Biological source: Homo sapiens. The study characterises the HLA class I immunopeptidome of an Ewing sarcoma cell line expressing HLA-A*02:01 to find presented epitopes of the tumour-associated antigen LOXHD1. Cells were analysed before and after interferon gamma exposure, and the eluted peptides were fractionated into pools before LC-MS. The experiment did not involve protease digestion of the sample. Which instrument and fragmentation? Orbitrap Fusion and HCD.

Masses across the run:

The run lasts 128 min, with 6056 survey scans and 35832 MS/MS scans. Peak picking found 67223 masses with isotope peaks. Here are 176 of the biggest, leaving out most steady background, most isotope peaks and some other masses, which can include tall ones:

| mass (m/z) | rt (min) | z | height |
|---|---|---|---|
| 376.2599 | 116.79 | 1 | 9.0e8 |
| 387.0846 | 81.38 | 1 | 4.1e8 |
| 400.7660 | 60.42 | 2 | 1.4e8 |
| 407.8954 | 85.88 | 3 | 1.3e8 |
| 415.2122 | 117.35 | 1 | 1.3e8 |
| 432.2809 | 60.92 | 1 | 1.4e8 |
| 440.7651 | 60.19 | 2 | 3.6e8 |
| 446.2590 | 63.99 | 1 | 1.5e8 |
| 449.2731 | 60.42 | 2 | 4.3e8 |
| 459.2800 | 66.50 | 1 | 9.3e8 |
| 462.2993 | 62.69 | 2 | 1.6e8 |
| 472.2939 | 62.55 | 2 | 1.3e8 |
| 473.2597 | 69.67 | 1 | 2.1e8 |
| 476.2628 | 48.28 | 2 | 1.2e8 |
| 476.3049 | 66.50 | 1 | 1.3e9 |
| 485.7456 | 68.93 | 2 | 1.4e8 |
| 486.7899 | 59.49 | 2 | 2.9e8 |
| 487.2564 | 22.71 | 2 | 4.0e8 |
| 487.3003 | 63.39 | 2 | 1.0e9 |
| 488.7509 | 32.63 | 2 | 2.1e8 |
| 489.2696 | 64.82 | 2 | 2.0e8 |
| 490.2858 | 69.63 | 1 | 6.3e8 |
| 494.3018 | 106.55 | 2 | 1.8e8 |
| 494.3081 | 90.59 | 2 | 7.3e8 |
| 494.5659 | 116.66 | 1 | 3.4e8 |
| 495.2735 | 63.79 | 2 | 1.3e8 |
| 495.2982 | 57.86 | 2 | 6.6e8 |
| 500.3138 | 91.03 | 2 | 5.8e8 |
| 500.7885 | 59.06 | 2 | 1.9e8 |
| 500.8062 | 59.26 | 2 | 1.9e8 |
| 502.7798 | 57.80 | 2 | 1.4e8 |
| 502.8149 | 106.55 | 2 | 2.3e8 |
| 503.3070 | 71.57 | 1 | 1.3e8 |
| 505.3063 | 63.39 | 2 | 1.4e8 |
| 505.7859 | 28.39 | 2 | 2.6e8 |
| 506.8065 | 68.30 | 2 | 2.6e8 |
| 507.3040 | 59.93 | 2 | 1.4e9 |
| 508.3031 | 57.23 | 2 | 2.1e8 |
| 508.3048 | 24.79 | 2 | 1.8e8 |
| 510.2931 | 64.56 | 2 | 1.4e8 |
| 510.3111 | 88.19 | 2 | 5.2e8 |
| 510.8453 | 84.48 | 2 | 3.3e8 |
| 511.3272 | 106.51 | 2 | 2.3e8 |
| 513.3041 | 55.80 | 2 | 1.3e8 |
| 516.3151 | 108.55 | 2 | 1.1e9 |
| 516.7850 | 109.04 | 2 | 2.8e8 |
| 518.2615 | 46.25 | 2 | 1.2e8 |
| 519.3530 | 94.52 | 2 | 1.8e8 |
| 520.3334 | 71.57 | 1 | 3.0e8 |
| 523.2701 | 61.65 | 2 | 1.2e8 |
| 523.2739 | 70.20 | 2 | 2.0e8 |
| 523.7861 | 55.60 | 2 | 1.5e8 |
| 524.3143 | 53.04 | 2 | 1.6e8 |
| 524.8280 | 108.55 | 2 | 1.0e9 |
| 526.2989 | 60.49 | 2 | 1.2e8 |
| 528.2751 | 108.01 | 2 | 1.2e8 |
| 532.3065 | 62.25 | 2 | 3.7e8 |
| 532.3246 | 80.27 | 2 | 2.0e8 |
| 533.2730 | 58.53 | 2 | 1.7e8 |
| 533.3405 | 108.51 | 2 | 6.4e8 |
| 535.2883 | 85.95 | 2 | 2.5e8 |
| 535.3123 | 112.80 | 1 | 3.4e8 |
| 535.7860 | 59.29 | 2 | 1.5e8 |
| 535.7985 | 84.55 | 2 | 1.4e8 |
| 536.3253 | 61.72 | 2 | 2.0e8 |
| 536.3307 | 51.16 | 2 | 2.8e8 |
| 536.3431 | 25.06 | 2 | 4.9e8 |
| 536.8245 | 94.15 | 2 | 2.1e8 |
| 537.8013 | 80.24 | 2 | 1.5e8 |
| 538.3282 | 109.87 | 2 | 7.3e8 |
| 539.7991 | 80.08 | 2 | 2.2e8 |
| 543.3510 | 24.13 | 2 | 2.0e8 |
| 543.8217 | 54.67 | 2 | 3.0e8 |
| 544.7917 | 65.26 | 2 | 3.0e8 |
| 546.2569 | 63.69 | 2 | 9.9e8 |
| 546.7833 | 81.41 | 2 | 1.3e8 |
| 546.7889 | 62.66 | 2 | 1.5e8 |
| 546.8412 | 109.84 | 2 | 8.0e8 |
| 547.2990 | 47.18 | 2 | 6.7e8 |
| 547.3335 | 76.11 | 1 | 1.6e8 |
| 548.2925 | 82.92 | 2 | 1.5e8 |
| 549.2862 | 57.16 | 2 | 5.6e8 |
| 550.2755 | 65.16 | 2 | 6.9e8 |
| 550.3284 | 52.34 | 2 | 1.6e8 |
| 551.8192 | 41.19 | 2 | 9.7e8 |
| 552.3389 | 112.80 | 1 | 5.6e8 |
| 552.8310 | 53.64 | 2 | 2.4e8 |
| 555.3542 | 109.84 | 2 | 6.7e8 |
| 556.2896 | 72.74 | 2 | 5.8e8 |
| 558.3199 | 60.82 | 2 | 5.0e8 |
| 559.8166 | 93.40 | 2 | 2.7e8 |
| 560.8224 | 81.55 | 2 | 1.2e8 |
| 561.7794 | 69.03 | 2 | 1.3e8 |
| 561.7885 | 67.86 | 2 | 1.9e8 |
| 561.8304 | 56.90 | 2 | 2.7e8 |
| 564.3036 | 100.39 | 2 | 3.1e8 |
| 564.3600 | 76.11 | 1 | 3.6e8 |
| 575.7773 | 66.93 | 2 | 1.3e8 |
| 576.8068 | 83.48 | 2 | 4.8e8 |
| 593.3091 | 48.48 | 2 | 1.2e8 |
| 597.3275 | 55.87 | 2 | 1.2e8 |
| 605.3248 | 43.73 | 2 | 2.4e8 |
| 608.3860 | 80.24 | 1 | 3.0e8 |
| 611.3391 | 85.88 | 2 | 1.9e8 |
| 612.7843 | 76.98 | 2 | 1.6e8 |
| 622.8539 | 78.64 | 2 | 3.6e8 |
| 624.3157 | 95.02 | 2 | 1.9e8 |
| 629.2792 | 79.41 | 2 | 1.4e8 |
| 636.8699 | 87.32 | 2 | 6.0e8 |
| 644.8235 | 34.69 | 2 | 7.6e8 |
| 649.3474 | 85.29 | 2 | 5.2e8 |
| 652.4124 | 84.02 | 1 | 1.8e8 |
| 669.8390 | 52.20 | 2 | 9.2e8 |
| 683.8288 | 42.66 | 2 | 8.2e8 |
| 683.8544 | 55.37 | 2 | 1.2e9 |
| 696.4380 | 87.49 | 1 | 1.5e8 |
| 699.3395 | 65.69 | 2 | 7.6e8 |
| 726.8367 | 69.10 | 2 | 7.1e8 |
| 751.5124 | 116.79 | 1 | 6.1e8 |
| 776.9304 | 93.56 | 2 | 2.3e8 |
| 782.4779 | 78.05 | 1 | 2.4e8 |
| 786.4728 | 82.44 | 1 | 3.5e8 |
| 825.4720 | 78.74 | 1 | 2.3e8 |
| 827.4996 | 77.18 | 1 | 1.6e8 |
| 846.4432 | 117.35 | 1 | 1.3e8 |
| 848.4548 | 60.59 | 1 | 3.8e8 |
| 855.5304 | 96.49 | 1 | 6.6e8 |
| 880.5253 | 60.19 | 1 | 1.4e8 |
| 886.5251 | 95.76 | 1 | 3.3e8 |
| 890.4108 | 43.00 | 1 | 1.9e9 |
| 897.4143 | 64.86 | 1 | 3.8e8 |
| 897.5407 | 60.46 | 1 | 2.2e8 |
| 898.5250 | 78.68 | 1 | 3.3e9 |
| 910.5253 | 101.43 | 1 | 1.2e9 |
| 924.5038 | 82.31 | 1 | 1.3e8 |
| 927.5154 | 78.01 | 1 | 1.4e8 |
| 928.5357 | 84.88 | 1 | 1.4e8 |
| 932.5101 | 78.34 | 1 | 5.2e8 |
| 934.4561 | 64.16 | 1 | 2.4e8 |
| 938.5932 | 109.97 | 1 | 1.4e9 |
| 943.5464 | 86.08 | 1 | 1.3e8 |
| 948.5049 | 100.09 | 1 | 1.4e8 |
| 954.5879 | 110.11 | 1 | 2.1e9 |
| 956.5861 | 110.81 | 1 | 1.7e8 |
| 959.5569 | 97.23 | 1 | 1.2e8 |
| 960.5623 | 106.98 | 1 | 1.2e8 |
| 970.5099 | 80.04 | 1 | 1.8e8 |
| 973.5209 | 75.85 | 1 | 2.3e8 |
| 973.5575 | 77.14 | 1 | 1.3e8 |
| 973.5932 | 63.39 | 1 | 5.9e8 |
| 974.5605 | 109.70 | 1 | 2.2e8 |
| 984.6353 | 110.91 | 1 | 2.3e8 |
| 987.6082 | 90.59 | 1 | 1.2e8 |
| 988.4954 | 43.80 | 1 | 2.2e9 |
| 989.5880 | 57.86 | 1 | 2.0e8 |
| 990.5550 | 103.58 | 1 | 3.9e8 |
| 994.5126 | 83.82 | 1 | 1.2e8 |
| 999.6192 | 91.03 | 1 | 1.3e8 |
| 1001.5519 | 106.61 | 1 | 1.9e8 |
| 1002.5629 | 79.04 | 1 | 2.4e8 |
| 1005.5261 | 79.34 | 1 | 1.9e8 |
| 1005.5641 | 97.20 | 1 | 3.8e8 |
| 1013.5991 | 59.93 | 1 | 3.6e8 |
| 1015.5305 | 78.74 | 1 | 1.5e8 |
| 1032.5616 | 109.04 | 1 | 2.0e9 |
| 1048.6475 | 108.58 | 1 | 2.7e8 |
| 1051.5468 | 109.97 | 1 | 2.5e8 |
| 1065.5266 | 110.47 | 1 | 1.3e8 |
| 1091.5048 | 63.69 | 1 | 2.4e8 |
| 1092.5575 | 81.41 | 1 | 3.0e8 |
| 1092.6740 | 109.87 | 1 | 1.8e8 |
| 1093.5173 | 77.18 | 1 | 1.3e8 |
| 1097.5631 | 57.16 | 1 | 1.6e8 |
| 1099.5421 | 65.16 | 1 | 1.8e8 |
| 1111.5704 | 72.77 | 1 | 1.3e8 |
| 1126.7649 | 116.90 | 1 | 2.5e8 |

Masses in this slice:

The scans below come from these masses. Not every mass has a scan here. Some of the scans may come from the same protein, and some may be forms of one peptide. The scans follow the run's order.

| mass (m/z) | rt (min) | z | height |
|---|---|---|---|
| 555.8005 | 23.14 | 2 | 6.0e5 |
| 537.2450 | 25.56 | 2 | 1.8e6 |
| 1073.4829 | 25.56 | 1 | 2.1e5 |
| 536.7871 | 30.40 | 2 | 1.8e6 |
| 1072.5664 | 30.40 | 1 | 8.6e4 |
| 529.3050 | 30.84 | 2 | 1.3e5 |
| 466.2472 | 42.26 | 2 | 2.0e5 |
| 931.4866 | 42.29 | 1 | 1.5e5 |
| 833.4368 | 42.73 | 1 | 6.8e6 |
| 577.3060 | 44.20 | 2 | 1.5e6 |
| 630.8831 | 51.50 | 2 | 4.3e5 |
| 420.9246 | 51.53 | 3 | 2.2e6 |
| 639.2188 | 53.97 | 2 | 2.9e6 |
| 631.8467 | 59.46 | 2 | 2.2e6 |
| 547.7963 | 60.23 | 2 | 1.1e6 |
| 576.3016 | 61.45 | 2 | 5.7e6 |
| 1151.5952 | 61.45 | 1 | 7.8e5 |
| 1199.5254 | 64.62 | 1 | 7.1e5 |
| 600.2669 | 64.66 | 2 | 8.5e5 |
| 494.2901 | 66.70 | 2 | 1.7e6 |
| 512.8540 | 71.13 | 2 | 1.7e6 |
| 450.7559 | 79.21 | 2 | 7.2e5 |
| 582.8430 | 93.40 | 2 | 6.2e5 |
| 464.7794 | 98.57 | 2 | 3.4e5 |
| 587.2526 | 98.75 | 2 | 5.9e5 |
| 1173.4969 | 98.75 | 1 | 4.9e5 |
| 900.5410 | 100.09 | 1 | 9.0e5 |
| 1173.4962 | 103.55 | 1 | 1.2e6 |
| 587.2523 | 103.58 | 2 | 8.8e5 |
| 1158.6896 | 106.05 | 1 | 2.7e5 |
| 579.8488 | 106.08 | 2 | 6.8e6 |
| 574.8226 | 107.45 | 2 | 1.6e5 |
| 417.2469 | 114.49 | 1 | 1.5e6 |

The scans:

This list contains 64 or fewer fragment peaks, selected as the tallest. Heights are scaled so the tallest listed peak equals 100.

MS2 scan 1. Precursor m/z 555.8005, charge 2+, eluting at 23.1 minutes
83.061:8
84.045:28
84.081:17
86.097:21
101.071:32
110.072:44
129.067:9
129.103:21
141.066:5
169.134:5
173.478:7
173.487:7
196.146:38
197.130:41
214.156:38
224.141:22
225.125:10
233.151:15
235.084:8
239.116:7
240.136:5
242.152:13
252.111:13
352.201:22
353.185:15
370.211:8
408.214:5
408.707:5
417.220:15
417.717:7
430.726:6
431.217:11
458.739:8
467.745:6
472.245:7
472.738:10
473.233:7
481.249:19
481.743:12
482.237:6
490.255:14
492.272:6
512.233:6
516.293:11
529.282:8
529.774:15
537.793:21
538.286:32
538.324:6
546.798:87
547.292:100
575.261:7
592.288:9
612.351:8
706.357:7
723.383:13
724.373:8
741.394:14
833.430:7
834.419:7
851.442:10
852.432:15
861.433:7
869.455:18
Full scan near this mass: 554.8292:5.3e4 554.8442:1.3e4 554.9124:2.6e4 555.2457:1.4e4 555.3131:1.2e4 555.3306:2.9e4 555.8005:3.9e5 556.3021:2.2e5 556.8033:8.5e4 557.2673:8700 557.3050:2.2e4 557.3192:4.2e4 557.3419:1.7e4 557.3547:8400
Possible peptides: {"QLQEKNHTL": "high, 98%"}
Protein: Early endosome antigen 1 (EEA1, Q15075)
Annotation: 233.151 [y2], 612.351 [y5], 869.455 [y7], 242.152 [b2], 370.211 [b3], 741.394 [b6], 490.255 [b8 2+], 851.442 [y7-H2O], 852.432 [y7-NH3], 224.141 [b2-H2O], 225.125 [b2-NH3], 352.201 [b3-H2O], 353.185 [b3-NH3], 481.249 [b4-H2O], 723.383 [b6-H2O], 724.373 [b6-NH3], 861.433 [b7-NH3], 430.726 [b7-H2O 2+], 431.217 [b7-NH3 2+], 481.743 [b8-NH3 2+], 101.071 [a1], 214.156 [a2], 546.798 [precursor-H2O 2+], 547.292 [precursor-NH3 2+], 239.116 [internal HT], 252.111 [internal NH], 84.045 [immonium E-H2O], 84.081 [immonium K-NH3], 86.097 [immonium L/I], 110.072 [immonium H]

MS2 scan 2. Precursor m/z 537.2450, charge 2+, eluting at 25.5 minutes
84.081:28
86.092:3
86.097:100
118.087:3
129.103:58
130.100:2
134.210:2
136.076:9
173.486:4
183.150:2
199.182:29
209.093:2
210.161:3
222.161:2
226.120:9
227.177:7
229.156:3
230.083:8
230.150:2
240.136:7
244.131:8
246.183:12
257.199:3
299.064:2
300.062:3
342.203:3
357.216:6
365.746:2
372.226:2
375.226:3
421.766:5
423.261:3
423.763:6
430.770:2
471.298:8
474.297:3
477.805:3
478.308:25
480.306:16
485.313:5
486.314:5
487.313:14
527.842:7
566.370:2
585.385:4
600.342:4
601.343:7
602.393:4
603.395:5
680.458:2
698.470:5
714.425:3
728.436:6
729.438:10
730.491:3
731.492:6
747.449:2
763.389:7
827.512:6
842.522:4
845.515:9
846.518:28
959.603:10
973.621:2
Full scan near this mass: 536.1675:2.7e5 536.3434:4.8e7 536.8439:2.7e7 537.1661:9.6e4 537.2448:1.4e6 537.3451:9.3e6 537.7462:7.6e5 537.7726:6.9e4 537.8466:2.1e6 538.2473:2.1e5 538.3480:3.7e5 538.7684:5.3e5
Possible peptides: {"YM(ox)GETETKV": "fairly high, 90%"}
Protein: Glucocorticoid receptor (NR3C1, P04150)
Annotation: 118.087 [y1], 246.183 [y2], 763.389 [y7], 229.156 [y2-NH3], 84.081 [immonium K-NH3], 136.076 [immonium Y]

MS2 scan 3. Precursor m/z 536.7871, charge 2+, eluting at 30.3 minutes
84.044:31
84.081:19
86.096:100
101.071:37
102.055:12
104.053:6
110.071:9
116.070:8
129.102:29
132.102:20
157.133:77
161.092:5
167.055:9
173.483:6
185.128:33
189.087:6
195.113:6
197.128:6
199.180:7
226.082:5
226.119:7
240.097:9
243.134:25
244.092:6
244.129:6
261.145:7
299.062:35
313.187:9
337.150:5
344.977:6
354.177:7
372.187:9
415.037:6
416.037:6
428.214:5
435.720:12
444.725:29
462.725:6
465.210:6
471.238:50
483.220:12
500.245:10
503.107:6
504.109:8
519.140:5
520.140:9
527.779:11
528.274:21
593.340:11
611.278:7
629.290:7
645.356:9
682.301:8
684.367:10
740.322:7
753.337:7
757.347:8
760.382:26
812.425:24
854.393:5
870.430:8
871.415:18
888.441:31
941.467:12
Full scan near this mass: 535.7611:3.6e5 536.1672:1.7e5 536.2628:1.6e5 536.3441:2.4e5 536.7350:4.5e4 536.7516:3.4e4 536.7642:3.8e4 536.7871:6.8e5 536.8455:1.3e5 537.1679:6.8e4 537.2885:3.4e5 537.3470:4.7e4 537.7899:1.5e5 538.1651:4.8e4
Possible peptides: {"ALQDKQQEL": "high, 99%"}
Protein: Early endosome antigen 1 (EEA1, Q15075)
Annotation: 132.102 [y1], 261.145 [y2], 645.356 [y5], 760.382 [y6], 888.441 [y7], 444.725 [y7 2+], 185.128 [b2], 313.187 [b3], 428.214 [b4], 684.367 [b6], 812.425 [b7], 941.467 [b8], 471.238 [b8 2+], 243.134 [y2-H2O], 870.430 [y7-H2O], 871.415 [y7-NH3], 435.720 [y7-H2O 2+], 462.725 [b8-NH3 2+], 157.133 [a2], 527.779 [precursor-H2O 2+], 528.274 [precursor-NH3 2+], 244.092 [internal QD], 244.129 [internal DK], 372.187 [internal QDK], 500.245 [internal QDKQ], 84.044 [immonium E-H2O], 84.081 [immonium K-NH3], 86.096 [immonium L/I], 101.071 [immonium Q], 102.055 [immonium E]

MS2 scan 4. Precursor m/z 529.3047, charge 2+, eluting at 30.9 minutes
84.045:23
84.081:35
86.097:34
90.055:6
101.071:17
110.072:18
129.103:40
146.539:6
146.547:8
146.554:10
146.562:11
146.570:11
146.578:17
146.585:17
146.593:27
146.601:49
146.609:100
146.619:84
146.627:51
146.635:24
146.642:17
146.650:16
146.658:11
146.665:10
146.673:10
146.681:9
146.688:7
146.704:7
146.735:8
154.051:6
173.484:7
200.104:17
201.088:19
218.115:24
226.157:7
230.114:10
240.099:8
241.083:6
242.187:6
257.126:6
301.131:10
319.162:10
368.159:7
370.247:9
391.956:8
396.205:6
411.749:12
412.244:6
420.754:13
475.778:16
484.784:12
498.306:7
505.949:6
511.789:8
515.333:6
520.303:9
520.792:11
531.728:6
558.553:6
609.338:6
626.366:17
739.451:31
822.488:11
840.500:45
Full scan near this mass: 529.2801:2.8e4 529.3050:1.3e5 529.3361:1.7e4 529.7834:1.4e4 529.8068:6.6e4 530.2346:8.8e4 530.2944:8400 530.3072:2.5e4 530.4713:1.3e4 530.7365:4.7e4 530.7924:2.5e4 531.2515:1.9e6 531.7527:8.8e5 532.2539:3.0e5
Possible peptides: {"KLQQQLTQA": "high, 99%"}
Protein: Early endosome antigen 1 (EEA1, Q15075)
Annotation: 90.055 [y1], 218.115 [y2], 319.162 [y3], 242.187 [b2], 370.247 [b3], 498.306 [b4], 626.366 [b5], 739.451 [b6], 840.500 [b7], 420.754 [b7 2+], 484.784 [b8 2+], 200.104 [y2-H2O], 201.088 [y2-NH3], 609.338 [b5-NH3], 822.488 [b7-H2O], 411.749 [b7-H2O 2+], 412.244 [b7-NH3 2+], 475.778 [b8-H2O 2+], 520.303 [precursor-H2O 2+], 520.792 [precursor-NH3 2+], 84.045 [immonium Q-NH3], 84.081 [immonium K-NH3], 86.097 [immonium L/I], 101.071 [immonium Q]

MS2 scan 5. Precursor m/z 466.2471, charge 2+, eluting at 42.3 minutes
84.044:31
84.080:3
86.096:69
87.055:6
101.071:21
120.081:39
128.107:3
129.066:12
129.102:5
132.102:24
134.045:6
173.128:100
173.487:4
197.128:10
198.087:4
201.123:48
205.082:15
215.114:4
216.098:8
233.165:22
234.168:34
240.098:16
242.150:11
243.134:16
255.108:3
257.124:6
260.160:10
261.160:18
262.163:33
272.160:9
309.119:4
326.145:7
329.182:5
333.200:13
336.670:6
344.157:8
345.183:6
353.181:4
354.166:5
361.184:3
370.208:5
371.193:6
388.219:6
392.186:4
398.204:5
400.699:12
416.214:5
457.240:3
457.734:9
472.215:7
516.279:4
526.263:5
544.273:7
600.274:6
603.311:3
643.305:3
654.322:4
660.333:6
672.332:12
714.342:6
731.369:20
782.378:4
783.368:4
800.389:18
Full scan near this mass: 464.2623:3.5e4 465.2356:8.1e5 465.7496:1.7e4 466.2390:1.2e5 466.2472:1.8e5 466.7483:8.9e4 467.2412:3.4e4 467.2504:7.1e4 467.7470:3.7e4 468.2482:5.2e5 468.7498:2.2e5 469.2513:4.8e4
Possible peptides: {"SLAGSQQQL": "high, 99%"}
Protein: Histone-lysine N-methyltransferase 2D (KMT2D, O14686)
Annotation: 132.102 [y1], 260.160 [y2], 388.219 [y3], 516.279 [y4], 603.311 [y5], 660.333 [y6], 731.369 [y7], 201.123 [b2], 272.160 [b3], 329.182 [b4], 416.214 [b5], 544.273 [b6], 672.332 [b7], 800.389 [b8], 242.150 [y2-H2O], 243.134 [y2-NH3], 370.208 [y3-H2O], 371.193 [y3-NH3], 643.305 [y6-NH3], 714.342 [y7-NH3], 398.204 [b5-H2O], 526.263 [b6-H2O], 654.322 [b7-H2O], 782.378 [b8-H2O], 783.368 [b8-NH3], 173.128 [a2], 457.240 [precursor-H2O 2+], 457.734 [precursor-NH3 2+], 129.066 [internal AG], 198.087 [internal SQ-H2O], 216.098 [internal SQ], 257.124 [internal QQ], 326.145 [internal SQQ-H2O], 344.157 [internal SQQ], 472.215 [internal SQQQ], 84.044 [immonium Q-NH3], 86.096 [immonium L/I], 101.071 [immonium Q]

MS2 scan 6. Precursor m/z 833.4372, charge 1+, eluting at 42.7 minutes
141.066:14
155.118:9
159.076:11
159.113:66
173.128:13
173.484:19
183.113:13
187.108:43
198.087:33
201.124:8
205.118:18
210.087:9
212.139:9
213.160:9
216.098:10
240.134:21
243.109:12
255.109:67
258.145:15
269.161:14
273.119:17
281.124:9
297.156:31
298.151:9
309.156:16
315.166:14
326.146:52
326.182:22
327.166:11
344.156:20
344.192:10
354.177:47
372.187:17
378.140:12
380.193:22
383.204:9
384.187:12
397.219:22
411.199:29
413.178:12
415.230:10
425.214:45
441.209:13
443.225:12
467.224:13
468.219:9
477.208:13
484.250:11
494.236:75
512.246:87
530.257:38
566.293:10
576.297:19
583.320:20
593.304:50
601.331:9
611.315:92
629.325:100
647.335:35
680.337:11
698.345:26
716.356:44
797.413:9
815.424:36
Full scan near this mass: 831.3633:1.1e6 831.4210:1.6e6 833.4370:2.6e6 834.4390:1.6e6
Possible peptides: {"SVAGGGTVSV": "high, 99%"}
Protein: E3 ubiquitin-protein ligase RNF146 (RNF146, Q9NTX7)
Annotation: 205.118 [y2], 576.297 [y7], 647.335 [y8], 187.108 [b2], 258.145 [b3], 315.166 [b4], 372.187 [b5], 530.257 [b7], 629.325 [b8], 716.356 [b9], 354.177 [b5-H2O], 411.199 [b6-H2O], 512.246 [b7-H2O], 611.315 [b8-H2O], 698.345 [b9-H2O], 159.113 [a2], 344.192 [a5], 601.331 [a8], 815.424 [precursor-H2O], 141.066 [internal GT-H2O], 159.076 [internal GT], 173.128 [internal TV-CO], 183.113 [internal TV-H2O], 198.087 [internal GGT-H2O], 201.124 [internal TV], 216.098 [internal GGT], 243.109 [internal AGGG], 273.119 [internal GGGT]

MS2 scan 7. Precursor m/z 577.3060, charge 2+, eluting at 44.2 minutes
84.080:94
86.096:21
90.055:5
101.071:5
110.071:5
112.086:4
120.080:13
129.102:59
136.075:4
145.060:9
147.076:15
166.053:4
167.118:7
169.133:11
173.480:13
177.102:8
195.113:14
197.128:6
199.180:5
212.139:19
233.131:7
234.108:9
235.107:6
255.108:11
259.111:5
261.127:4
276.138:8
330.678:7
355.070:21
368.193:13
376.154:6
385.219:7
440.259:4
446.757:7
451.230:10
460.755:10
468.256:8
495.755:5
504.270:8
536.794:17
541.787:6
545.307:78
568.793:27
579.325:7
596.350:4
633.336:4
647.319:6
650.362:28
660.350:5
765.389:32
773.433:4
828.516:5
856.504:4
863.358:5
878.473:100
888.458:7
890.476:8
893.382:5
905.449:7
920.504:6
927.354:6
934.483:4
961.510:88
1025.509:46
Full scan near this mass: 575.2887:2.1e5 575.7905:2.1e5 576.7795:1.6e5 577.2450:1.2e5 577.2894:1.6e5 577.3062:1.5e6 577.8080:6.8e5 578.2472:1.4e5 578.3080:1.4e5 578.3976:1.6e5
Possible peptides: {"KM(ox)IDRIFSGA": "high, 99%"}
Protein: Serine/threonine-protein phosphatase 2A regulatory subunit B'' subunit beta (PPP2R3B, Q9Y5P8)
Annotation: 90.055 [y1], 147.076 [y2], 234.108 [y3], 650.362 [y6], 765.389 [y7], 878.473 [y8], 1025.509 [y9], 276.138 [b2], 660.350 [b5], 330.678 [b5 2+], 773.433 [b6], 920.504 [b7], 460.755 [b7 2+], 504.270 [b8 2+], 633.336 [y6-NH3], 961.510 [y9-CH4SO], 212.139 [b2-CH4SO], 259.111 [b2-NH3], 596.350 [b5-CH4SO], 856.504 [b7-CH4SO], 495.755 [b8-NH3 2+], 545.307 [precursor-CH4SO 2+], 568.793 [precursor-NH3 2+], 376.154 [internal M(ox)ID], 385.219 [internal IDR], 84.080 [immonium K-NH3], 86.096 [immonium L/I], 112.086 [immonium R-NH3], 120.080 [immonium F]

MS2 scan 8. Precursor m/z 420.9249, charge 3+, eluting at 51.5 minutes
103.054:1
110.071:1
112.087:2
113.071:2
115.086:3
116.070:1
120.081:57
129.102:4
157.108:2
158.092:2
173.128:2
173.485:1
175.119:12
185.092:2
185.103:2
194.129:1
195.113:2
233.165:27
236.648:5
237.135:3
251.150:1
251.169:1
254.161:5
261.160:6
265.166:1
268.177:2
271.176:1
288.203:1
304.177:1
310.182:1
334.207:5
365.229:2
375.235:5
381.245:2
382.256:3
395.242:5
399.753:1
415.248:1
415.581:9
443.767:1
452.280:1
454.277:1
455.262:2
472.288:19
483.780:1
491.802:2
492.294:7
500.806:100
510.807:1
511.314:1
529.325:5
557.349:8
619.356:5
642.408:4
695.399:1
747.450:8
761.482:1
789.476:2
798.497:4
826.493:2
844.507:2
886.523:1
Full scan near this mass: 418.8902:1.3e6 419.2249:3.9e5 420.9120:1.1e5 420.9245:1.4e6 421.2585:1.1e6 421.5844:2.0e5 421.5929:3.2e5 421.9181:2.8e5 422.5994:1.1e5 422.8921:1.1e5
Possible peptides: {"FLPRKFPSLR": "high, 99%"}
Protein: Ribosome biogenesis protein BOP1 (BOP1, Q14137)
Annotation: 175.119 [y1], 288.203 [y2], 375.235 [y3], 472.288 [y4], 236.648 [y4 2+], 619.356 [y5], 310.182 [y5 2+], 747.450 [y6], 452.280 [y7 2+], 500.806 [y8 2+], 334.207 [y8 3+], 557.349 [y9 2+], 261.160 [b2], 642.408 [b5], 789.476 [b6], 395.242 [b6 2+], 886.523 [b7], 443.767 [b7 2+], 157.108 [y1-H2O], 158.092 [y1-NH3], 271.176 [y2-NH3], 454.277 [y4-H2O], 455.262 [y4-NH3], 491.802 [y8-H2O 2+], 492.294 [y8-NH3 2+], 233.165 [a2], 761.482 [a6], 415.248 [precursor-NH3 3+], 185.092 [internal PS], 254.161 [internal PR], 382.256 [internal PRK], 529.325 [internal PRKF], 112.087 [immonium R-NH3], 120.081 [immonium F]

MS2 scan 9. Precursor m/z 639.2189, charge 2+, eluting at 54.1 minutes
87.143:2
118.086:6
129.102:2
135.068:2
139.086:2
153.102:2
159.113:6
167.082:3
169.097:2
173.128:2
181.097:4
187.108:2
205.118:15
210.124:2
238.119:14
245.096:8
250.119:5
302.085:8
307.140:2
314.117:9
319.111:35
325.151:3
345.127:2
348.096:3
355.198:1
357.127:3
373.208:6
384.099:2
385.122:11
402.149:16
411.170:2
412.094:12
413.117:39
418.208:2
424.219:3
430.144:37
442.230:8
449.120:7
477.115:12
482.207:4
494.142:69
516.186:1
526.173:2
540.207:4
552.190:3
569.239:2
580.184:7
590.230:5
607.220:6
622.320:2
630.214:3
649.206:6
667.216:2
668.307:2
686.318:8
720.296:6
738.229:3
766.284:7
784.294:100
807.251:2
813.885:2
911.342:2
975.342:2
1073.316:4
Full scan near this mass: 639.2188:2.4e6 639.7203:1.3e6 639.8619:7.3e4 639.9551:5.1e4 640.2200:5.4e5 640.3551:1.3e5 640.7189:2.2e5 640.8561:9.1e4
Possible peptides: unidentified

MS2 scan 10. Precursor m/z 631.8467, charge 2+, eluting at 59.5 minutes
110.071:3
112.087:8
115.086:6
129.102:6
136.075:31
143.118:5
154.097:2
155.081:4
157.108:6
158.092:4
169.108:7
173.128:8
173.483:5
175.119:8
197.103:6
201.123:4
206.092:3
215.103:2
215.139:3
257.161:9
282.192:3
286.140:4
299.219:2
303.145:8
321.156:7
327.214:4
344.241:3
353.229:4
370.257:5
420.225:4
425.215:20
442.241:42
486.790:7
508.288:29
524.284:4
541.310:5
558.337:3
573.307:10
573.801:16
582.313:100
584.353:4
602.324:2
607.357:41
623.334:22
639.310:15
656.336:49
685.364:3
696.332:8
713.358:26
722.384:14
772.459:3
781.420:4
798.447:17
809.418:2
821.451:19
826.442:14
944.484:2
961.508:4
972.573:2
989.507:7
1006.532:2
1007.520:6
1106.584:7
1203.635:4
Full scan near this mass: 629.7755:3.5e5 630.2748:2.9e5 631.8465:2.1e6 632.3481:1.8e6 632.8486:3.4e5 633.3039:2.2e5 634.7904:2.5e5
Possible peptides: {"RGLDVDGIYRV": "high, 99%"}
Protein: Rho GTPase-activating protein 15 (ARHGAP15, Q53QZ3) (or a close relative)
Annotation: 607.357 [y5], 722.384 [y6], 821.451 [y7], 1106.584 [y10], 327.214 [b3], 442.241 [b4], 541.310 [b5], 656.336 [b6], 713.358 [b7], 826.442 [b8], 989.507 [b9], 573.307 [b10 2+], 257.161 [y2-NH3], 420.225 [y3-NH3], 197.103 [b2-NH3], 425.215 [b4-NH3], 524.284 [b5-NH3], 639.310 [b6-NH3], 696.332 [b7-NH3], 809.418 [b8-NH3], 299.219 [a3], 685.364 [a7], 798.447 [a8], 961.508 [a9], 623.334 [precursor-NH3 2+], 215.103 [internal DV], 286.140 [internal GLD], 112.087 [immonium R-NH3], 136.075 [immonium Y]

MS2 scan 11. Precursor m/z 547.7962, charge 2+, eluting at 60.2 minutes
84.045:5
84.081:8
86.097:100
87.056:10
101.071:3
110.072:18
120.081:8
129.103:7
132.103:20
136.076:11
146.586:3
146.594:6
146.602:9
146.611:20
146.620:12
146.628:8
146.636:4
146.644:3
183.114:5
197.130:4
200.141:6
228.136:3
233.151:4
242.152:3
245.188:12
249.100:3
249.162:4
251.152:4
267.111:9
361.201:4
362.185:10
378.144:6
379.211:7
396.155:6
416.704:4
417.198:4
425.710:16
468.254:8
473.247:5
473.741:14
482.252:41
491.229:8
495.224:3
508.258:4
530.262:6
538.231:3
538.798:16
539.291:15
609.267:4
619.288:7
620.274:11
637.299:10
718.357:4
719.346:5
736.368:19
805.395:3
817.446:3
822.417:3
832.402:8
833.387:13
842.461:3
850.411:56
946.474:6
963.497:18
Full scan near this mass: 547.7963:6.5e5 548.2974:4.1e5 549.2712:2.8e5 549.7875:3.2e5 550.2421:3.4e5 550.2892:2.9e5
Possible peptides: {"QLHEEVNLL": "high, 99%"}
Protein: Coiled-coil domain-containing protein 149 (CCDC149, Q6ZUS6)
Annotation: 132.103 [y1], 245.188 [y2], 242.152 [b2], 379.211 [b3], 508.258 [b4], 637.299 [b5], 736.368 [b6], 850.411 [b7], 425.710 [b7 2+], 963.497 [b8], 482.252 [b8 2+], 361.201 [b3-H2O], 362.185 [b3-NH3], 491.229 [b4-NH3], 619.288 [b5-H2O], 620.274 [b5-NH3], 718.357 [b6-H2O], 719.346 [b6-NH3], 832.402 [b7-H2O], 833.387 [b7-NH3], 416.704 [b7-H2O 2+], 417.198 [b7-NH3 2+], 946.474 [b8-NH3], 473.247 [b8-H2O 2+], 473.741 [b8-NH3 2+], 101.071 [a1], 822.417 [a7], 538.798 [precursor-H2O 2+], 539.291 [precursor-NH3 2+], 200.141 [internal NL-CO], 228.136 [internal NL], 249.100 [internal HE-H2O], 251.152 [internal LH], 267.111 [internal HE], 378.144 [internal HEE-H2O], 396.155 [internal HEE], 495.224 [internal HEEV], 84.045 [immonium E-H2O], 86.097 [immonium L/I], 87.056 [immonium N], 110.072 [immonium H]

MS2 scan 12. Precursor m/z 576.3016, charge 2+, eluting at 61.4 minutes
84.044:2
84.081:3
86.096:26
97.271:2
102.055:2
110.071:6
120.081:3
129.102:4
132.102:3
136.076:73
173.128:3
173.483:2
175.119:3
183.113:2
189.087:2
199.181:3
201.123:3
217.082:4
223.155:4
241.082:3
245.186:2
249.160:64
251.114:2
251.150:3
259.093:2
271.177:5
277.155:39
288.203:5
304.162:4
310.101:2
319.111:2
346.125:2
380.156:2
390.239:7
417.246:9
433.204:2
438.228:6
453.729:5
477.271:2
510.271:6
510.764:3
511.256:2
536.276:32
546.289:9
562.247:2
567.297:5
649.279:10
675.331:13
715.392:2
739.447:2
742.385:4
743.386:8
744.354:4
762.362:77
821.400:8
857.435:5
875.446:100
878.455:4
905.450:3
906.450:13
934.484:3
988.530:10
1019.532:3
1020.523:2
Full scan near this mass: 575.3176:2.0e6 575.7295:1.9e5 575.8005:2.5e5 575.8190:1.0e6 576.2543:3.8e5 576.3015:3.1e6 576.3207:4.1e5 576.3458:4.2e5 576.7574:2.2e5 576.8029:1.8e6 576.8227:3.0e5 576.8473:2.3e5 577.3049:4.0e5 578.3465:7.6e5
Possible peptides: {"YLLSEEERL": "high, 99%"}
Protein: Ribosome biogenesis protein BOP1 (BOP1, Q14137)
Annotation: 132.102 [y1], 288.203 [y2], 417.246 [y3], 546.289 [y4], 675.331 [y5], 762.362 [y6], 875.446 [y7], 438.228 [y7 2+], 988.530 [y8], 277.155 [b2], 390.239 [b3], 477.271 [b4], 271.177 [y2-NH3], 744.354 [y6-H2O], 857.435 [y7-H2O], 249.160 [a2], 567.297 [precursor-H2O 2+], 173.128 [internal LS-CO], 183.113 [internal LS-H2O], 189.087 [internal SE-CO], 201.123 [internal LS], 217.082 [internal SE], 241.082 [internal EE-H2O], 259.093 [internal EE], 346.125 [internal SEE], 84.044 [immonium E-H2O], 86.096 [immonium L/I], 102.055 [immonium E], 136.076 [immonium Y]

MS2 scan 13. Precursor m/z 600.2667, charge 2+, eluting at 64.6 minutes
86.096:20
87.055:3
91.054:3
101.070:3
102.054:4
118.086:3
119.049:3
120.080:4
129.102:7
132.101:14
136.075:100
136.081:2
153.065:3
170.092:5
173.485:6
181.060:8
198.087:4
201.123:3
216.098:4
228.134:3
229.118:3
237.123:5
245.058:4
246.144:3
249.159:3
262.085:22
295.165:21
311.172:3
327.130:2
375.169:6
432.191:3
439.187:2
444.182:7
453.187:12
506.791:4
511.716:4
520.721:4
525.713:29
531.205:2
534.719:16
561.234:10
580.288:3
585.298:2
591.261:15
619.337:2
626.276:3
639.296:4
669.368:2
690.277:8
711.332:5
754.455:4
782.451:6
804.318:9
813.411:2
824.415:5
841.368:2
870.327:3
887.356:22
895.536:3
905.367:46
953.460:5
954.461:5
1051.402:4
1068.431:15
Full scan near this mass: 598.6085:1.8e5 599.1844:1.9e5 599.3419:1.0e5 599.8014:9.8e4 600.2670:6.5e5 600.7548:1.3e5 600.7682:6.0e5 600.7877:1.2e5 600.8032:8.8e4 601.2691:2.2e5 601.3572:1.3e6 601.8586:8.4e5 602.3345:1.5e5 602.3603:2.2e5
Possible peptides: {"NM(ox)LGEENTYL": "high, 99%"}
Protein: Solute carrier family 25 member 3 (SLC25A3, Q00325)
Annotation: 132.101 [y1], 295.165 [y2], 639.296 [y5], 262.085 [b2], 375.169 [b3], 432.191 [b4], 561.234 [b5], 690.277 [b6], 804.318 [b7], 905.367 [b8], 1068.431 [b9], 198.087 [b2-CH4SO], 245.058 [b2-NH3], 311.172 [b3-CH4SO], 626.276 [b6-CH4SO], 841.368 [b8-CH4SO], 887.356 [b8-H2O], 1051.402 [b9-NH3], 87.055 [a1], 591.261 [precursor-H2O 2+], 216.098 [internal NT], 86.096 [immonium L/I], 102.054 [immonium E], 136.075 [immonium Y]

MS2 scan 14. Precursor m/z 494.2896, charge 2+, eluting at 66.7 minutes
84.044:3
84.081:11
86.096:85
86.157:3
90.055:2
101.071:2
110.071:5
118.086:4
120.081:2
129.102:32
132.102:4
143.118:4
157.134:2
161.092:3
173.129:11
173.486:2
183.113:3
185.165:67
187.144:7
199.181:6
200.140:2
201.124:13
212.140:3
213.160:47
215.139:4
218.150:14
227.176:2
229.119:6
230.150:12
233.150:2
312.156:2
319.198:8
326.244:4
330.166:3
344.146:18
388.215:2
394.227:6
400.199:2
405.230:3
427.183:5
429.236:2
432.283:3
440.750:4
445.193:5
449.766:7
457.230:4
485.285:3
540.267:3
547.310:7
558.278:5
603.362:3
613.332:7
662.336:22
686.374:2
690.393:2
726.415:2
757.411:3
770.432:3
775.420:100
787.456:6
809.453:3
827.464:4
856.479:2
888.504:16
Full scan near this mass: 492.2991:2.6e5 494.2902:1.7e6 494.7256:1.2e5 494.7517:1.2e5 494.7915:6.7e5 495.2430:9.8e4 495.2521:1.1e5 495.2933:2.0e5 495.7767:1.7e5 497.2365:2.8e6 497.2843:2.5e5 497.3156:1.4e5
Possible peptides: {"VLLDDLTKA": "high, 99%"}
Protein: Cilia- and flagella-associated protein 54 (CFAP54, Q96N23)
Annotation: 90.055 [y1], 218.150 [y2], 319.198 [y3], 432.283 [y4], 547.310 [y5], 662.336 [y6], 775.420 [y7], 388.215 [y7 2+], 888.504 [y8], 213.160 [b2], 326.244 [b3], 770.432 [b7], 449.766 [b8 2+], 200.140 [y2-H2O], 201.124 [y2-NH3], 757.411 [y7-H2O], 185.165 [a2], 485.285 [precursor-H2O 2+], 187.144 [internal LT-CO], 199.181 [internal LL-CO], 212.140 [internal TK-H2O], 215.139 [internal LT], 227.176 [internal LL], 229.119 [internal LD], 230.150 [internal TK], 312.156 [internal DLT-H2O], 330.166 [internal DLT], 344.146 [internal LDD], 445.193 [internal DDLT], 457.230 [internal LLDD], 84.081 [immonium K-NH3], 86.096 [immonium L/I]

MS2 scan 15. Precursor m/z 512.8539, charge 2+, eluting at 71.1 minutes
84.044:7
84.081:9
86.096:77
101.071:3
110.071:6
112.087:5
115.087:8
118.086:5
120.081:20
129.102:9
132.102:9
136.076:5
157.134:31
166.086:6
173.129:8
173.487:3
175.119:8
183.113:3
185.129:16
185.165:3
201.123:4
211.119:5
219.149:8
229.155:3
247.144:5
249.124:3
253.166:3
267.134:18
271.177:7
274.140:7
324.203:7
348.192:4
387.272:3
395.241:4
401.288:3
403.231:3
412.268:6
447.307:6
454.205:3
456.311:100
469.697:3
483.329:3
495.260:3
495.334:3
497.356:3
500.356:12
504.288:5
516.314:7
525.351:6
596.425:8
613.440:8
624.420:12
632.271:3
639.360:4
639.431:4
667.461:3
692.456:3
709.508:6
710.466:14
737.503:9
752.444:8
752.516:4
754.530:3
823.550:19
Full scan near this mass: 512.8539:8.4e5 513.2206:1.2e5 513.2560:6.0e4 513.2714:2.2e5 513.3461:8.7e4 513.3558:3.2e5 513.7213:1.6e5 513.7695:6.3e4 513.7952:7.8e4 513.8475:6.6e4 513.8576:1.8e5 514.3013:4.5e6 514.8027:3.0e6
Possible peptides: {"ALARLVLRL": "high, 99%"}
Protein: GPI-anchor transamidase component GPAA1 (GPAA1, O43292)
Annotation: 132.102 [y1], 401.288 [y3], 500.356 [y4], 613.440 [y5], 185.129 [b2], 412.268 [b4], 525.351 [b5], 624.420 [b6], 737.503 [b7], 447.307 [b8 2+], 271.177 [y2-NH3], 483.329 [y4-NH3], 752.516 [y6-NH3], 823.550 [y7-NH3], 395.241 [b4-NH3], 157.134 [a2], 497.356 [a5], 596.425 [a6], 709.508 [a7], 86.096 [immonium L/I], 112.087 [immonium R-NH3]

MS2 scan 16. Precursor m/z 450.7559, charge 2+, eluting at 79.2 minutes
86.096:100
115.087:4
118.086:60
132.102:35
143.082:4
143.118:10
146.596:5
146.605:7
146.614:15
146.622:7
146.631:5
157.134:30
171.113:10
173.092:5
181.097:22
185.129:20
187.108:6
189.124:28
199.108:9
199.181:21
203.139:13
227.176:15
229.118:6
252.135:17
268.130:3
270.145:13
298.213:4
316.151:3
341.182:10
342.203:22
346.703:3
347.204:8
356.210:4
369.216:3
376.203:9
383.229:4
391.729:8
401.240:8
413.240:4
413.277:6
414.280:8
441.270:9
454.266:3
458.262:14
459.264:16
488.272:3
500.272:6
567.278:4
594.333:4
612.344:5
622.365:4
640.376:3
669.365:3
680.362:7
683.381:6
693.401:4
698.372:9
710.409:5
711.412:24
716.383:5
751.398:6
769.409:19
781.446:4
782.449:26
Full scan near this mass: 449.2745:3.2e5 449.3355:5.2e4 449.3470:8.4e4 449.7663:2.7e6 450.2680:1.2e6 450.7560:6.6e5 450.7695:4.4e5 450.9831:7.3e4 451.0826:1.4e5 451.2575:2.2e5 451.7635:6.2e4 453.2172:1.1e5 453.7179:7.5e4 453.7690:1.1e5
Possible peptides: {"ALLDSPTAL": "high, 98%"}
Protein: Kinesin-like protein KIF16B (KIF16B, Q96L93)
Annotation: 132.102 [y1], 203.139 [y2], 401.240 [y4], 488.272 [y5], 716.383 [y7], 185.129 [b2], 298.213 [b3], 413.240 [b4], 500.272 [b5], 698.372 [b7], 769.409 [b8], 383.229 [y4-H2O], 680.362 [b7-H2O], 751.398 [b8-H2O], 157.134 [a2], 252.135 [internal PTA-H2O], 270.145 [internal PTA], 316.151 [internal LDS], 86.096 [immonium L/I]
Likely interfering peptide: LLDVPTAAV, charge 2, m/z 449.77; its peaks: 118.086 [y1], 189.124 [y2], 227.176 [b2], 342.203 [b3], 441.270 [b4], 458.262 [y5], 710.409 [b7], 781.446 [b8]

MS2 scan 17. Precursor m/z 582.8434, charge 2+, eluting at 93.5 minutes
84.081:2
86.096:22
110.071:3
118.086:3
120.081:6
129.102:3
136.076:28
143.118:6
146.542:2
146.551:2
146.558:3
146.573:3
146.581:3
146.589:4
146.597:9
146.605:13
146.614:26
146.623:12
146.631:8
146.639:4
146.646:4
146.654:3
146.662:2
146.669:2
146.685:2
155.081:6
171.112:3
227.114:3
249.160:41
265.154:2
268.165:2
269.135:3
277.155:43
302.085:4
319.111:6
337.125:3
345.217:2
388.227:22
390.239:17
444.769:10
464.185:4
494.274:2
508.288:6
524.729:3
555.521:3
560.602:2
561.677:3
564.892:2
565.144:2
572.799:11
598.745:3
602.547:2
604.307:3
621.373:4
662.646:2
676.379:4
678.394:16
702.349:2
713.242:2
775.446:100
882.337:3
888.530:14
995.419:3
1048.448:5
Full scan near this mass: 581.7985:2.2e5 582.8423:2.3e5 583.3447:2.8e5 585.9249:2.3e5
Possible peptides: {"YLLPGLSRFV": "high, 99%"}
Protein: GPI-anchor transamidase component GPAA1 (GPAA1, O43292)
Annotation: 118.086 [y1], 265.154 [y2], 508.288 [y4], 621.373 [y5], 678.394 [y6], 775.446 [y7], 388.227 [y7 2+], 888.530 [y8], 444.769 [y8 2+], 277.155 [b2], 390.239 [b3], 249.160 [a2], 143.118 [internal GL-CO], 155.081 [internal PG], 171.112 [internal GL], 268.165 [internal LPG], 86.096 [immonium L/I], 120.081 [immonium F], 136.076 [immonium Y]

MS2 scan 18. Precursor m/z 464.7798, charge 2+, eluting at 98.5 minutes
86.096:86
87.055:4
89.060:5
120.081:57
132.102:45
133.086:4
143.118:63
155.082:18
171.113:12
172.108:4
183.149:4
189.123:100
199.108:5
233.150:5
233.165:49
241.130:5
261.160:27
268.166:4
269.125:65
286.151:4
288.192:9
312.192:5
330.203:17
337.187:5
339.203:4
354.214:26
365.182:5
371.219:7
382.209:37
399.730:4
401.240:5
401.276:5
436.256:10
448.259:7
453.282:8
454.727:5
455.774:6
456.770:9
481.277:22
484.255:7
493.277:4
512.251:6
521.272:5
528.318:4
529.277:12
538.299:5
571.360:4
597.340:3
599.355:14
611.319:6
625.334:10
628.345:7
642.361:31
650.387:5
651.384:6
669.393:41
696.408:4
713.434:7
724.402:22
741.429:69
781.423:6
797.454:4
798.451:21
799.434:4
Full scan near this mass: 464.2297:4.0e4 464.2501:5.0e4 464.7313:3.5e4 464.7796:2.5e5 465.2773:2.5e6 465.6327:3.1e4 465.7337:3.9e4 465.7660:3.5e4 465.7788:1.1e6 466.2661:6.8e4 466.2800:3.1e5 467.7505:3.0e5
Possible peptides: {"FLGPLAPTL": "high, 99%"}
Protein: E3 SUMO-protein ligase PIAS3 (PIAS3, Q9Y6X2)
Annotation: 132.102 [y1], 233.150 [y2], 330.203 [y3], 401.240 [y4], 261.160 [b2], 528.318 [b5], 599.355 [b6], 696.408 [b7], 797.454 [b8], 312.192 [y3-H2O], 650.387 [y7-H2O], 233.165 [a2], 571.360 [a6], 455.774 [precursor-H2O 2+], 268.166 [internal LGP], 339.203 [internal GPLA], 86.096 [immonium L/I], 120.081 [immonium F]

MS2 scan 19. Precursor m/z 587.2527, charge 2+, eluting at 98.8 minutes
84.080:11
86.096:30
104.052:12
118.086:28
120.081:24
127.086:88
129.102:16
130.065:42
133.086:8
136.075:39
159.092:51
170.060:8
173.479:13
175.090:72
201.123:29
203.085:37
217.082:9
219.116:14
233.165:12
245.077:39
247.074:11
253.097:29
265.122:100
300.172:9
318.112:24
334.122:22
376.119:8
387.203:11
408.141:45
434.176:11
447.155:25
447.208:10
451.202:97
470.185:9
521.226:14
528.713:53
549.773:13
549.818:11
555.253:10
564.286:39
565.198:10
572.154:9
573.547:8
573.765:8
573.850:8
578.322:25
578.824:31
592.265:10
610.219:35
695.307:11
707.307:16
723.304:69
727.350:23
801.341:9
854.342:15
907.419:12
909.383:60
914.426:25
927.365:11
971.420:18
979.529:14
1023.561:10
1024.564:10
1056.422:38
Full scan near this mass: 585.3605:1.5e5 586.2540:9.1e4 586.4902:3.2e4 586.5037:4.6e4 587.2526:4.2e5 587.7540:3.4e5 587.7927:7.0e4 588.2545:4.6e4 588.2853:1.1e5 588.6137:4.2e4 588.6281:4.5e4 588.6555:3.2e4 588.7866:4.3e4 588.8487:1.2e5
Possible peptides: {"AMDEYLWM(ox)V": "high, 99%"}
Protein: Sodium-dependent phosphate transporter 2 (SLC20A2, Q08357)
Annotation: 118.086 [y1], 265.122 [y2], 451.202 [y3], 564.286 [y4], 727.350 [y5], 971.420 [y7], 203.085 [b2], 318.112 [b3], 447.155 [b4], 610.219 [b5], 723.304 [b6], 909.383 [b7], 1056.422 [b8], 201.123 [y2-CH4SO], 387.203 [y3-CH4SO], 907.419 [y7-CH4SO], 175.090 [a2], 695.307 [a6], 555.253 [precursor-CH4SO 2+], 217.082 [internal DE-CO], 245.077 [internal DE], 247.074 [internal MD], 300.172 [internal LW], 334.122 [internal WM(ox)], 376.119 [internal MDE], 408.141 [internal DEY], 447.208 [internal LWM(ox)], 521.226 [internal DEYL], 86.096 [immonium L/I], 104.052 [immonium M], 136.075 [immonium Y], 159.092 [immonium W]

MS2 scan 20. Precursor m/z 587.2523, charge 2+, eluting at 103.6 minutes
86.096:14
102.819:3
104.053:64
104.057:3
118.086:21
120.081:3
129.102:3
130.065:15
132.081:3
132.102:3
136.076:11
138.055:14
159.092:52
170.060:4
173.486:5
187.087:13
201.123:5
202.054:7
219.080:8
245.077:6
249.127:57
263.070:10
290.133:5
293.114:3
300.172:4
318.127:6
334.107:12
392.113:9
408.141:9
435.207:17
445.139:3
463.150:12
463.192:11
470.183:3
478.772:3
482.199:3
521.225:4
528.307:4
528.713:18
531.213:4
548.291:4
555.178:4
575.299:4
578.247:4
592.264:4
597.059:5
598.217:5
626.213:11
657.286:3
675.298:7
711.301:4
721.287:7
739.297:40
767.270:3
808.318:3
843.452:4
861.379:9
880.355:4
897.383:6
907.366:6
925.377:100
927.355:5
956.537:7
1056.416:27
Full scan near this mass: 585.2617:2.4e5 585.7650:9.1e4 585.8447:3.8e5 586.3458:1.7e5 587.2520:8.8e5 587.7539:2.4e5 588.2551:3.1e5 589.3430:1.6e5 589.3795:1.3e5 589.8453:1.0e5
Possible peptides: {"AM(ox)DEYLWMV": "high, 99%"}
Protein: Sodium-dependent phosphate transporter 2 (SLC20A2, Q08357)
Annotation: 118.086 [y1], 249.127 [y2], 435.207 [y3], 548.291 [y4], 219.080 [b2], 334.107 [b3], 463.150 [b4], 626.213 [b5], 739.297 [b6], 925.377 [b7], 1056.416 [b8], 445.139 [b4-H2O], 675.298 [b6-CH4SO], 721.287 [b6-H2O], 861.379 [b7-CH4SO], 907.366 [b7-H2O], 598.217 [a5], 711.301 [a6], 897.383 [a7], 578.247 [precursor-H2O 2+], 245.077 [internal DE], 263.070 [internal M(ox)D], 290.133 [internal WM-CO], 293.114 [internal EY], 300.172 [internal LW], 318.127 [internal WM], 392.113 [internal M(ox)DE], 408.141 [internal DEY], 521.225 [internal DEYL], 555.178 [internal M(ox)DEY], 86.096 [immonium L/I], 104.053 [immonium M], 136.076 [immonium Y], 159.092 [immonium W]

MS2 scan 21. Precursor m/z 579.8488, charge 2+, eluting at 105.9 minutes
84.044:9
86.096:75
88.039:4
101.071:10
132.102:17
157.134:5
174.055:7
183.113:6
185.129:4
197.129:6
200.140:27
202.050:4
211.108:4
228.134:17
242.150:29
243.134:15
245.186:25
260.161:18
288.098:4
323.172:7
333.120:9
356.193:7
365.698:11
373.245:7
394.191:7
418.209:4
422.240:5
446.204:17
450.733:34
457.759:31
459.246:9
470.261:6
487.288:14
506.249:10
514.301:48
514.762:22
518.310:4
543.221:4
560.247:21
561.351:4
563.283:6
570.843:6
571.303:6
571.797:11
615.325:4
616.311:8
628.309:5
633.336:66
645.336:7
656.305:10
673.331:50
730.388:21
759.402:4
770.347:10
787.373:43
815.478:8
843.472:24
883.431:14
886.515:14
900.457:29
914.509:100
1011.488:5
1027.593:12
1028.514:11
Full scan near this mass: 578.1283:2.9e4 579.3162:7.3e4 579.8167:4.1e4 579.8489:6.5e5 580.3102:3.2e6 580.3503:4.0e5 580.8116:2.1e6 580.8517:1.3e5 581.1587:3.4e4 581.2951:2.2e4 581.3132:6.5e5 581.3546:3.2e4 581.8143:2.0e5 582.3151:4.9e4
Possible peptides: {"RLFTDPLALL": "high, 99%"}
Protein: Signal-induced proliferation-associated protein 1 (SIPA1, Q96FS4)
Annotation: 132.102 [y1], 245.186 [y2], 518.310 [b4], 633.336 [b5], 730.388 [b6], 365.698 [b6 2+], 843.472 [b7], 422.240 [b7 2+], 914.509 [b8], 457.759 [b8 2+], 1027.593 [b9], 514.301 [b9 2+], 615.325 [b5-H2O], 616.311 [b5-NH3], 815.478 [a7], 886.515 [a8], 570.843 [precursor-H2O 2+], 157.134 [internal LA-CO], 185.129 [internal LA], 86.096 [immonium L/I], 88.039 [immonium D]

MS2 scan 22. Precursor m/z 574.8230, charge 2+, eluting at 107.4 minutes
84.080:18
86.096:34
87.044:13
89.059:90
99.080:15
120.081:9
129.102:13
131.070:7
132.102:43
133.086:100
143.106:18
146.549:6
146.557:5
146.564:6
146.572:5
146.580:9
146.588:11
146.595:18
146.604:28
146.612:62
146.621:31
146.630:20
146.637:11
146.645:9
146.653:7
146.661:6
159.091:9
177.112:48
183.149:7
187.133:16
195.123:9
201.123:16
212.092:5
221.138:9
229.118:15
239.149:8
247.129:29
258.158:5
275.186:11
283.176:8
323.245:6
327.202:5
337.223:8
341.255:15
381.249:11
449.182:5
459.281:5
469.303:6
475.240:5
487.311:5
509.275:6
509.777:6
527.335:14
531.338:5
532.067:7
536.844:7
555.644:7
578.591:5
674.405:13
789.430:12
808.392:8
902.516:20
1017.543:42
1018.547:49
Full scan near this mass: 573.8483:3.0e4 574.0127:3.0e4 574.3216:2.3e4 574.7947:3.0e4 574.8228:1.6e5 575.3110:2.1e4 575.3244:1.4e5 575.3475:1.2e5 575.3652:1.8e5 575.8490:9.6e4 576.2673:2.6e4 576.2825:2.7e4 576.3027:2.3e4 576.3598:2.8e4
Possible peptides: {"KLVWFDLDL": "high, 99%"}
Protein: Ribosome biogenesis protein BOP1 (BOP1, Q14137)
Annotation: 132.102 [y1], 247.129 [y2], 475.240 [y4], 808.392 [y6], 341.255 [b3], 527.335 [b4], 674.405 [b5], 789.430 [b6], 902.516 [b7], 1017.543 [b8], 509.275 [b8 2+], 229.118 [y2-H2O], 323.245 [b3-H2O], 449.182 [internal WFD], 84.080 [immonium K-NH3], 86.096 [immonium L/I], 120.081 [immonium F], 159.091 [immonium W], 509.777 [b8 2+ 13C], 1018.547 [b8 13C]

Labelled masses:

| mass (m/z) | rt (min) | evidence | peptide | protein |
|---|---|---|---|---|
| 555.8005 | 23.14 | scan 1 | QLQEKNHTL | EEA1 |
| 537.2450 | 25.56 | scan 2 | YM(ox)GETETKV | NR3C1 |
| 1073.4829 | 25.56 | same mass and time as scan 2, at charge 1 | YM(ox)GETETKV | NR3C1 |
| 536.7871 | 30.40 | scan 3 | ALQDKQQEL | EEA1 |
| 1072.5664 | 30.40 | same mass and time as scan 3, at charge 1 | ALQDKQQEL | EEA1 |
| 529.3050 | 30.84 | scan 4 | KLQQQLTQA | EEA1 |
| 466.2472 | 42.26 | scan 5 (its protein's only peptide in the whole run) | SLAGSQQQL | KMT2D (rests on one peptide) |
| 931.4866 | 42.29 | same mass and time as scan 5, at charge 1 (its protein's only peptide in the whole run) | SLAGSQQQL | KMT2D (rests on one peptide) |
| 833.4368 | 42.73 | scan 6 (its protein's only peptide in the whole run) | SVAGGGTVSV | RNF146 (rests on one peptide) |
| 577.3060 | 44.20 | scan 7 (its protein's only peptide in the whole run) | KM(ox)IDRIFSGA | PPP2R3B (rests on one peptide) |
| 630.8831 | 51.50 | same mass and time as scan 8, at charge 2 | FLPRKFPSLR | BOP1 |
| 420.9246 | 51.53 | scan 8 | FLPRKFPSLR | BOP1 |
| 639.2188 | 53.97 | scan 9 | unknown | - |
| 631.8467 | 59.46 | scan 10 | RGLDVDGIYRV | ARHGAP15 (or a close relative) |
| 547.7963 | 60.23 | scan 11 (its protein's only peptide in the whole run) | QLHEEVNLL | CCDC149 (rests on one peptide) |
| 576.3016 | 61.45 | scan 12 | YLLSEEERL | BOP1 |
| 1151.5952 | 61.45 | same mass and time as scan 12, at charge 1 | YLLSEEERL | BOP1 |
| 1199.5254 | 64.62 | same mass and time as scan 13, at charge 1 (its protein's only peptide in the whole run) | NM(ox)LGEENTYL | SLC25A3 (rests on one peptide) |
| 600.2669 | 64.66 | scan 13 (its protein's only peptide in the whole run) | NM(ox)LGEENTYL | SLC25A3 (rests on one peptide) |
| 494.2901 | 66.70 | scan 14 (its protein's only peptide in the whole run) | VLLDDLTKA | CFAP54 (rests on one peptide) |
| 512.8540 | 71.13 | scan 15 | ALARLVLRL | GPAA1 |
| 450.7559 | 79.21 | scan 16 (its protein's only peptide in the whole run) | ALLDSPTAL | KIF16B (rests on one peptide) |
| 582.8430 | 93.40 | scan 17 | YLLPGLSRFV | GPAA1 |
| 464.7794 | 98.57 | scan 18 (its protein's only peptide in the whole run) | FLGPLAPTL | PIAS3 (rests on one peptide) |
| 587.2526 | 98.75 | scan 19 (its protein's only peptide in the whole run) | AMDEYLWM(ox)V | SLC20A2 (rests on one peptide) |
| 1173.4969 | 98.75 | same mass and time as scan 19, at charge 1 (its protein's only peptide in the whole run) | AMDEYLWM(ox)V | SLC20A2 (rests on one peptide) |
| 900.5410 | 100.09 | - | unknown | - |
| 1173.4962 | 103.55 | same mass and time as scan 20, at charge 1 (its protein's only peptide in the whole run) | AM(ox)DEYLWMV | SLC20A2 (rests on one peptide) |
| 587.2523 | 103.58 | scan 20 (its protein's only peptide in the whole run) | AM(ox)DEYLWMV | SLC20A2 (rests on one peptide) |
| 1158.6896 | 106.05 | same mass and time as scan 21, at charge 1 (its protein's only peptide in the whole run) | RLFTDPLALL | SIPA1 (rests on one peptide) |
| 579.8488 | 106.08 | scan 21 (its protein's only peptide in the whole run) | RLFTDPLALL | SIPA1 (rests on one peptide) |
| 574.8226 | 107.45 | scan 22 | KLVWFDLDL | BOP1 |
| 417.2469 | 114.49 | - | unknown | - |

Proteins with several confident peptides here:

- Scans 1, 3 and 4: 3 peptides of Early endosome antigen 1 (EEA1, Q15075). These scans cover residues 565-573, 675-683 and 995-1003 of its 1411 residues.
- Scans 8, 12 and 22: 3 peptides of Ribosome biogenesis protein BOP1 (BOP1, Q14137). These scans cover residues 320-328, 342-351 and 643-651 of its 746 residues.
- Scans 15 and 17: 2 peptides of GPI-anchor transamidase component GPAA1 (GPAA1, O43292). These scans cover residues 12-20 and 360-369 of its 621 residues.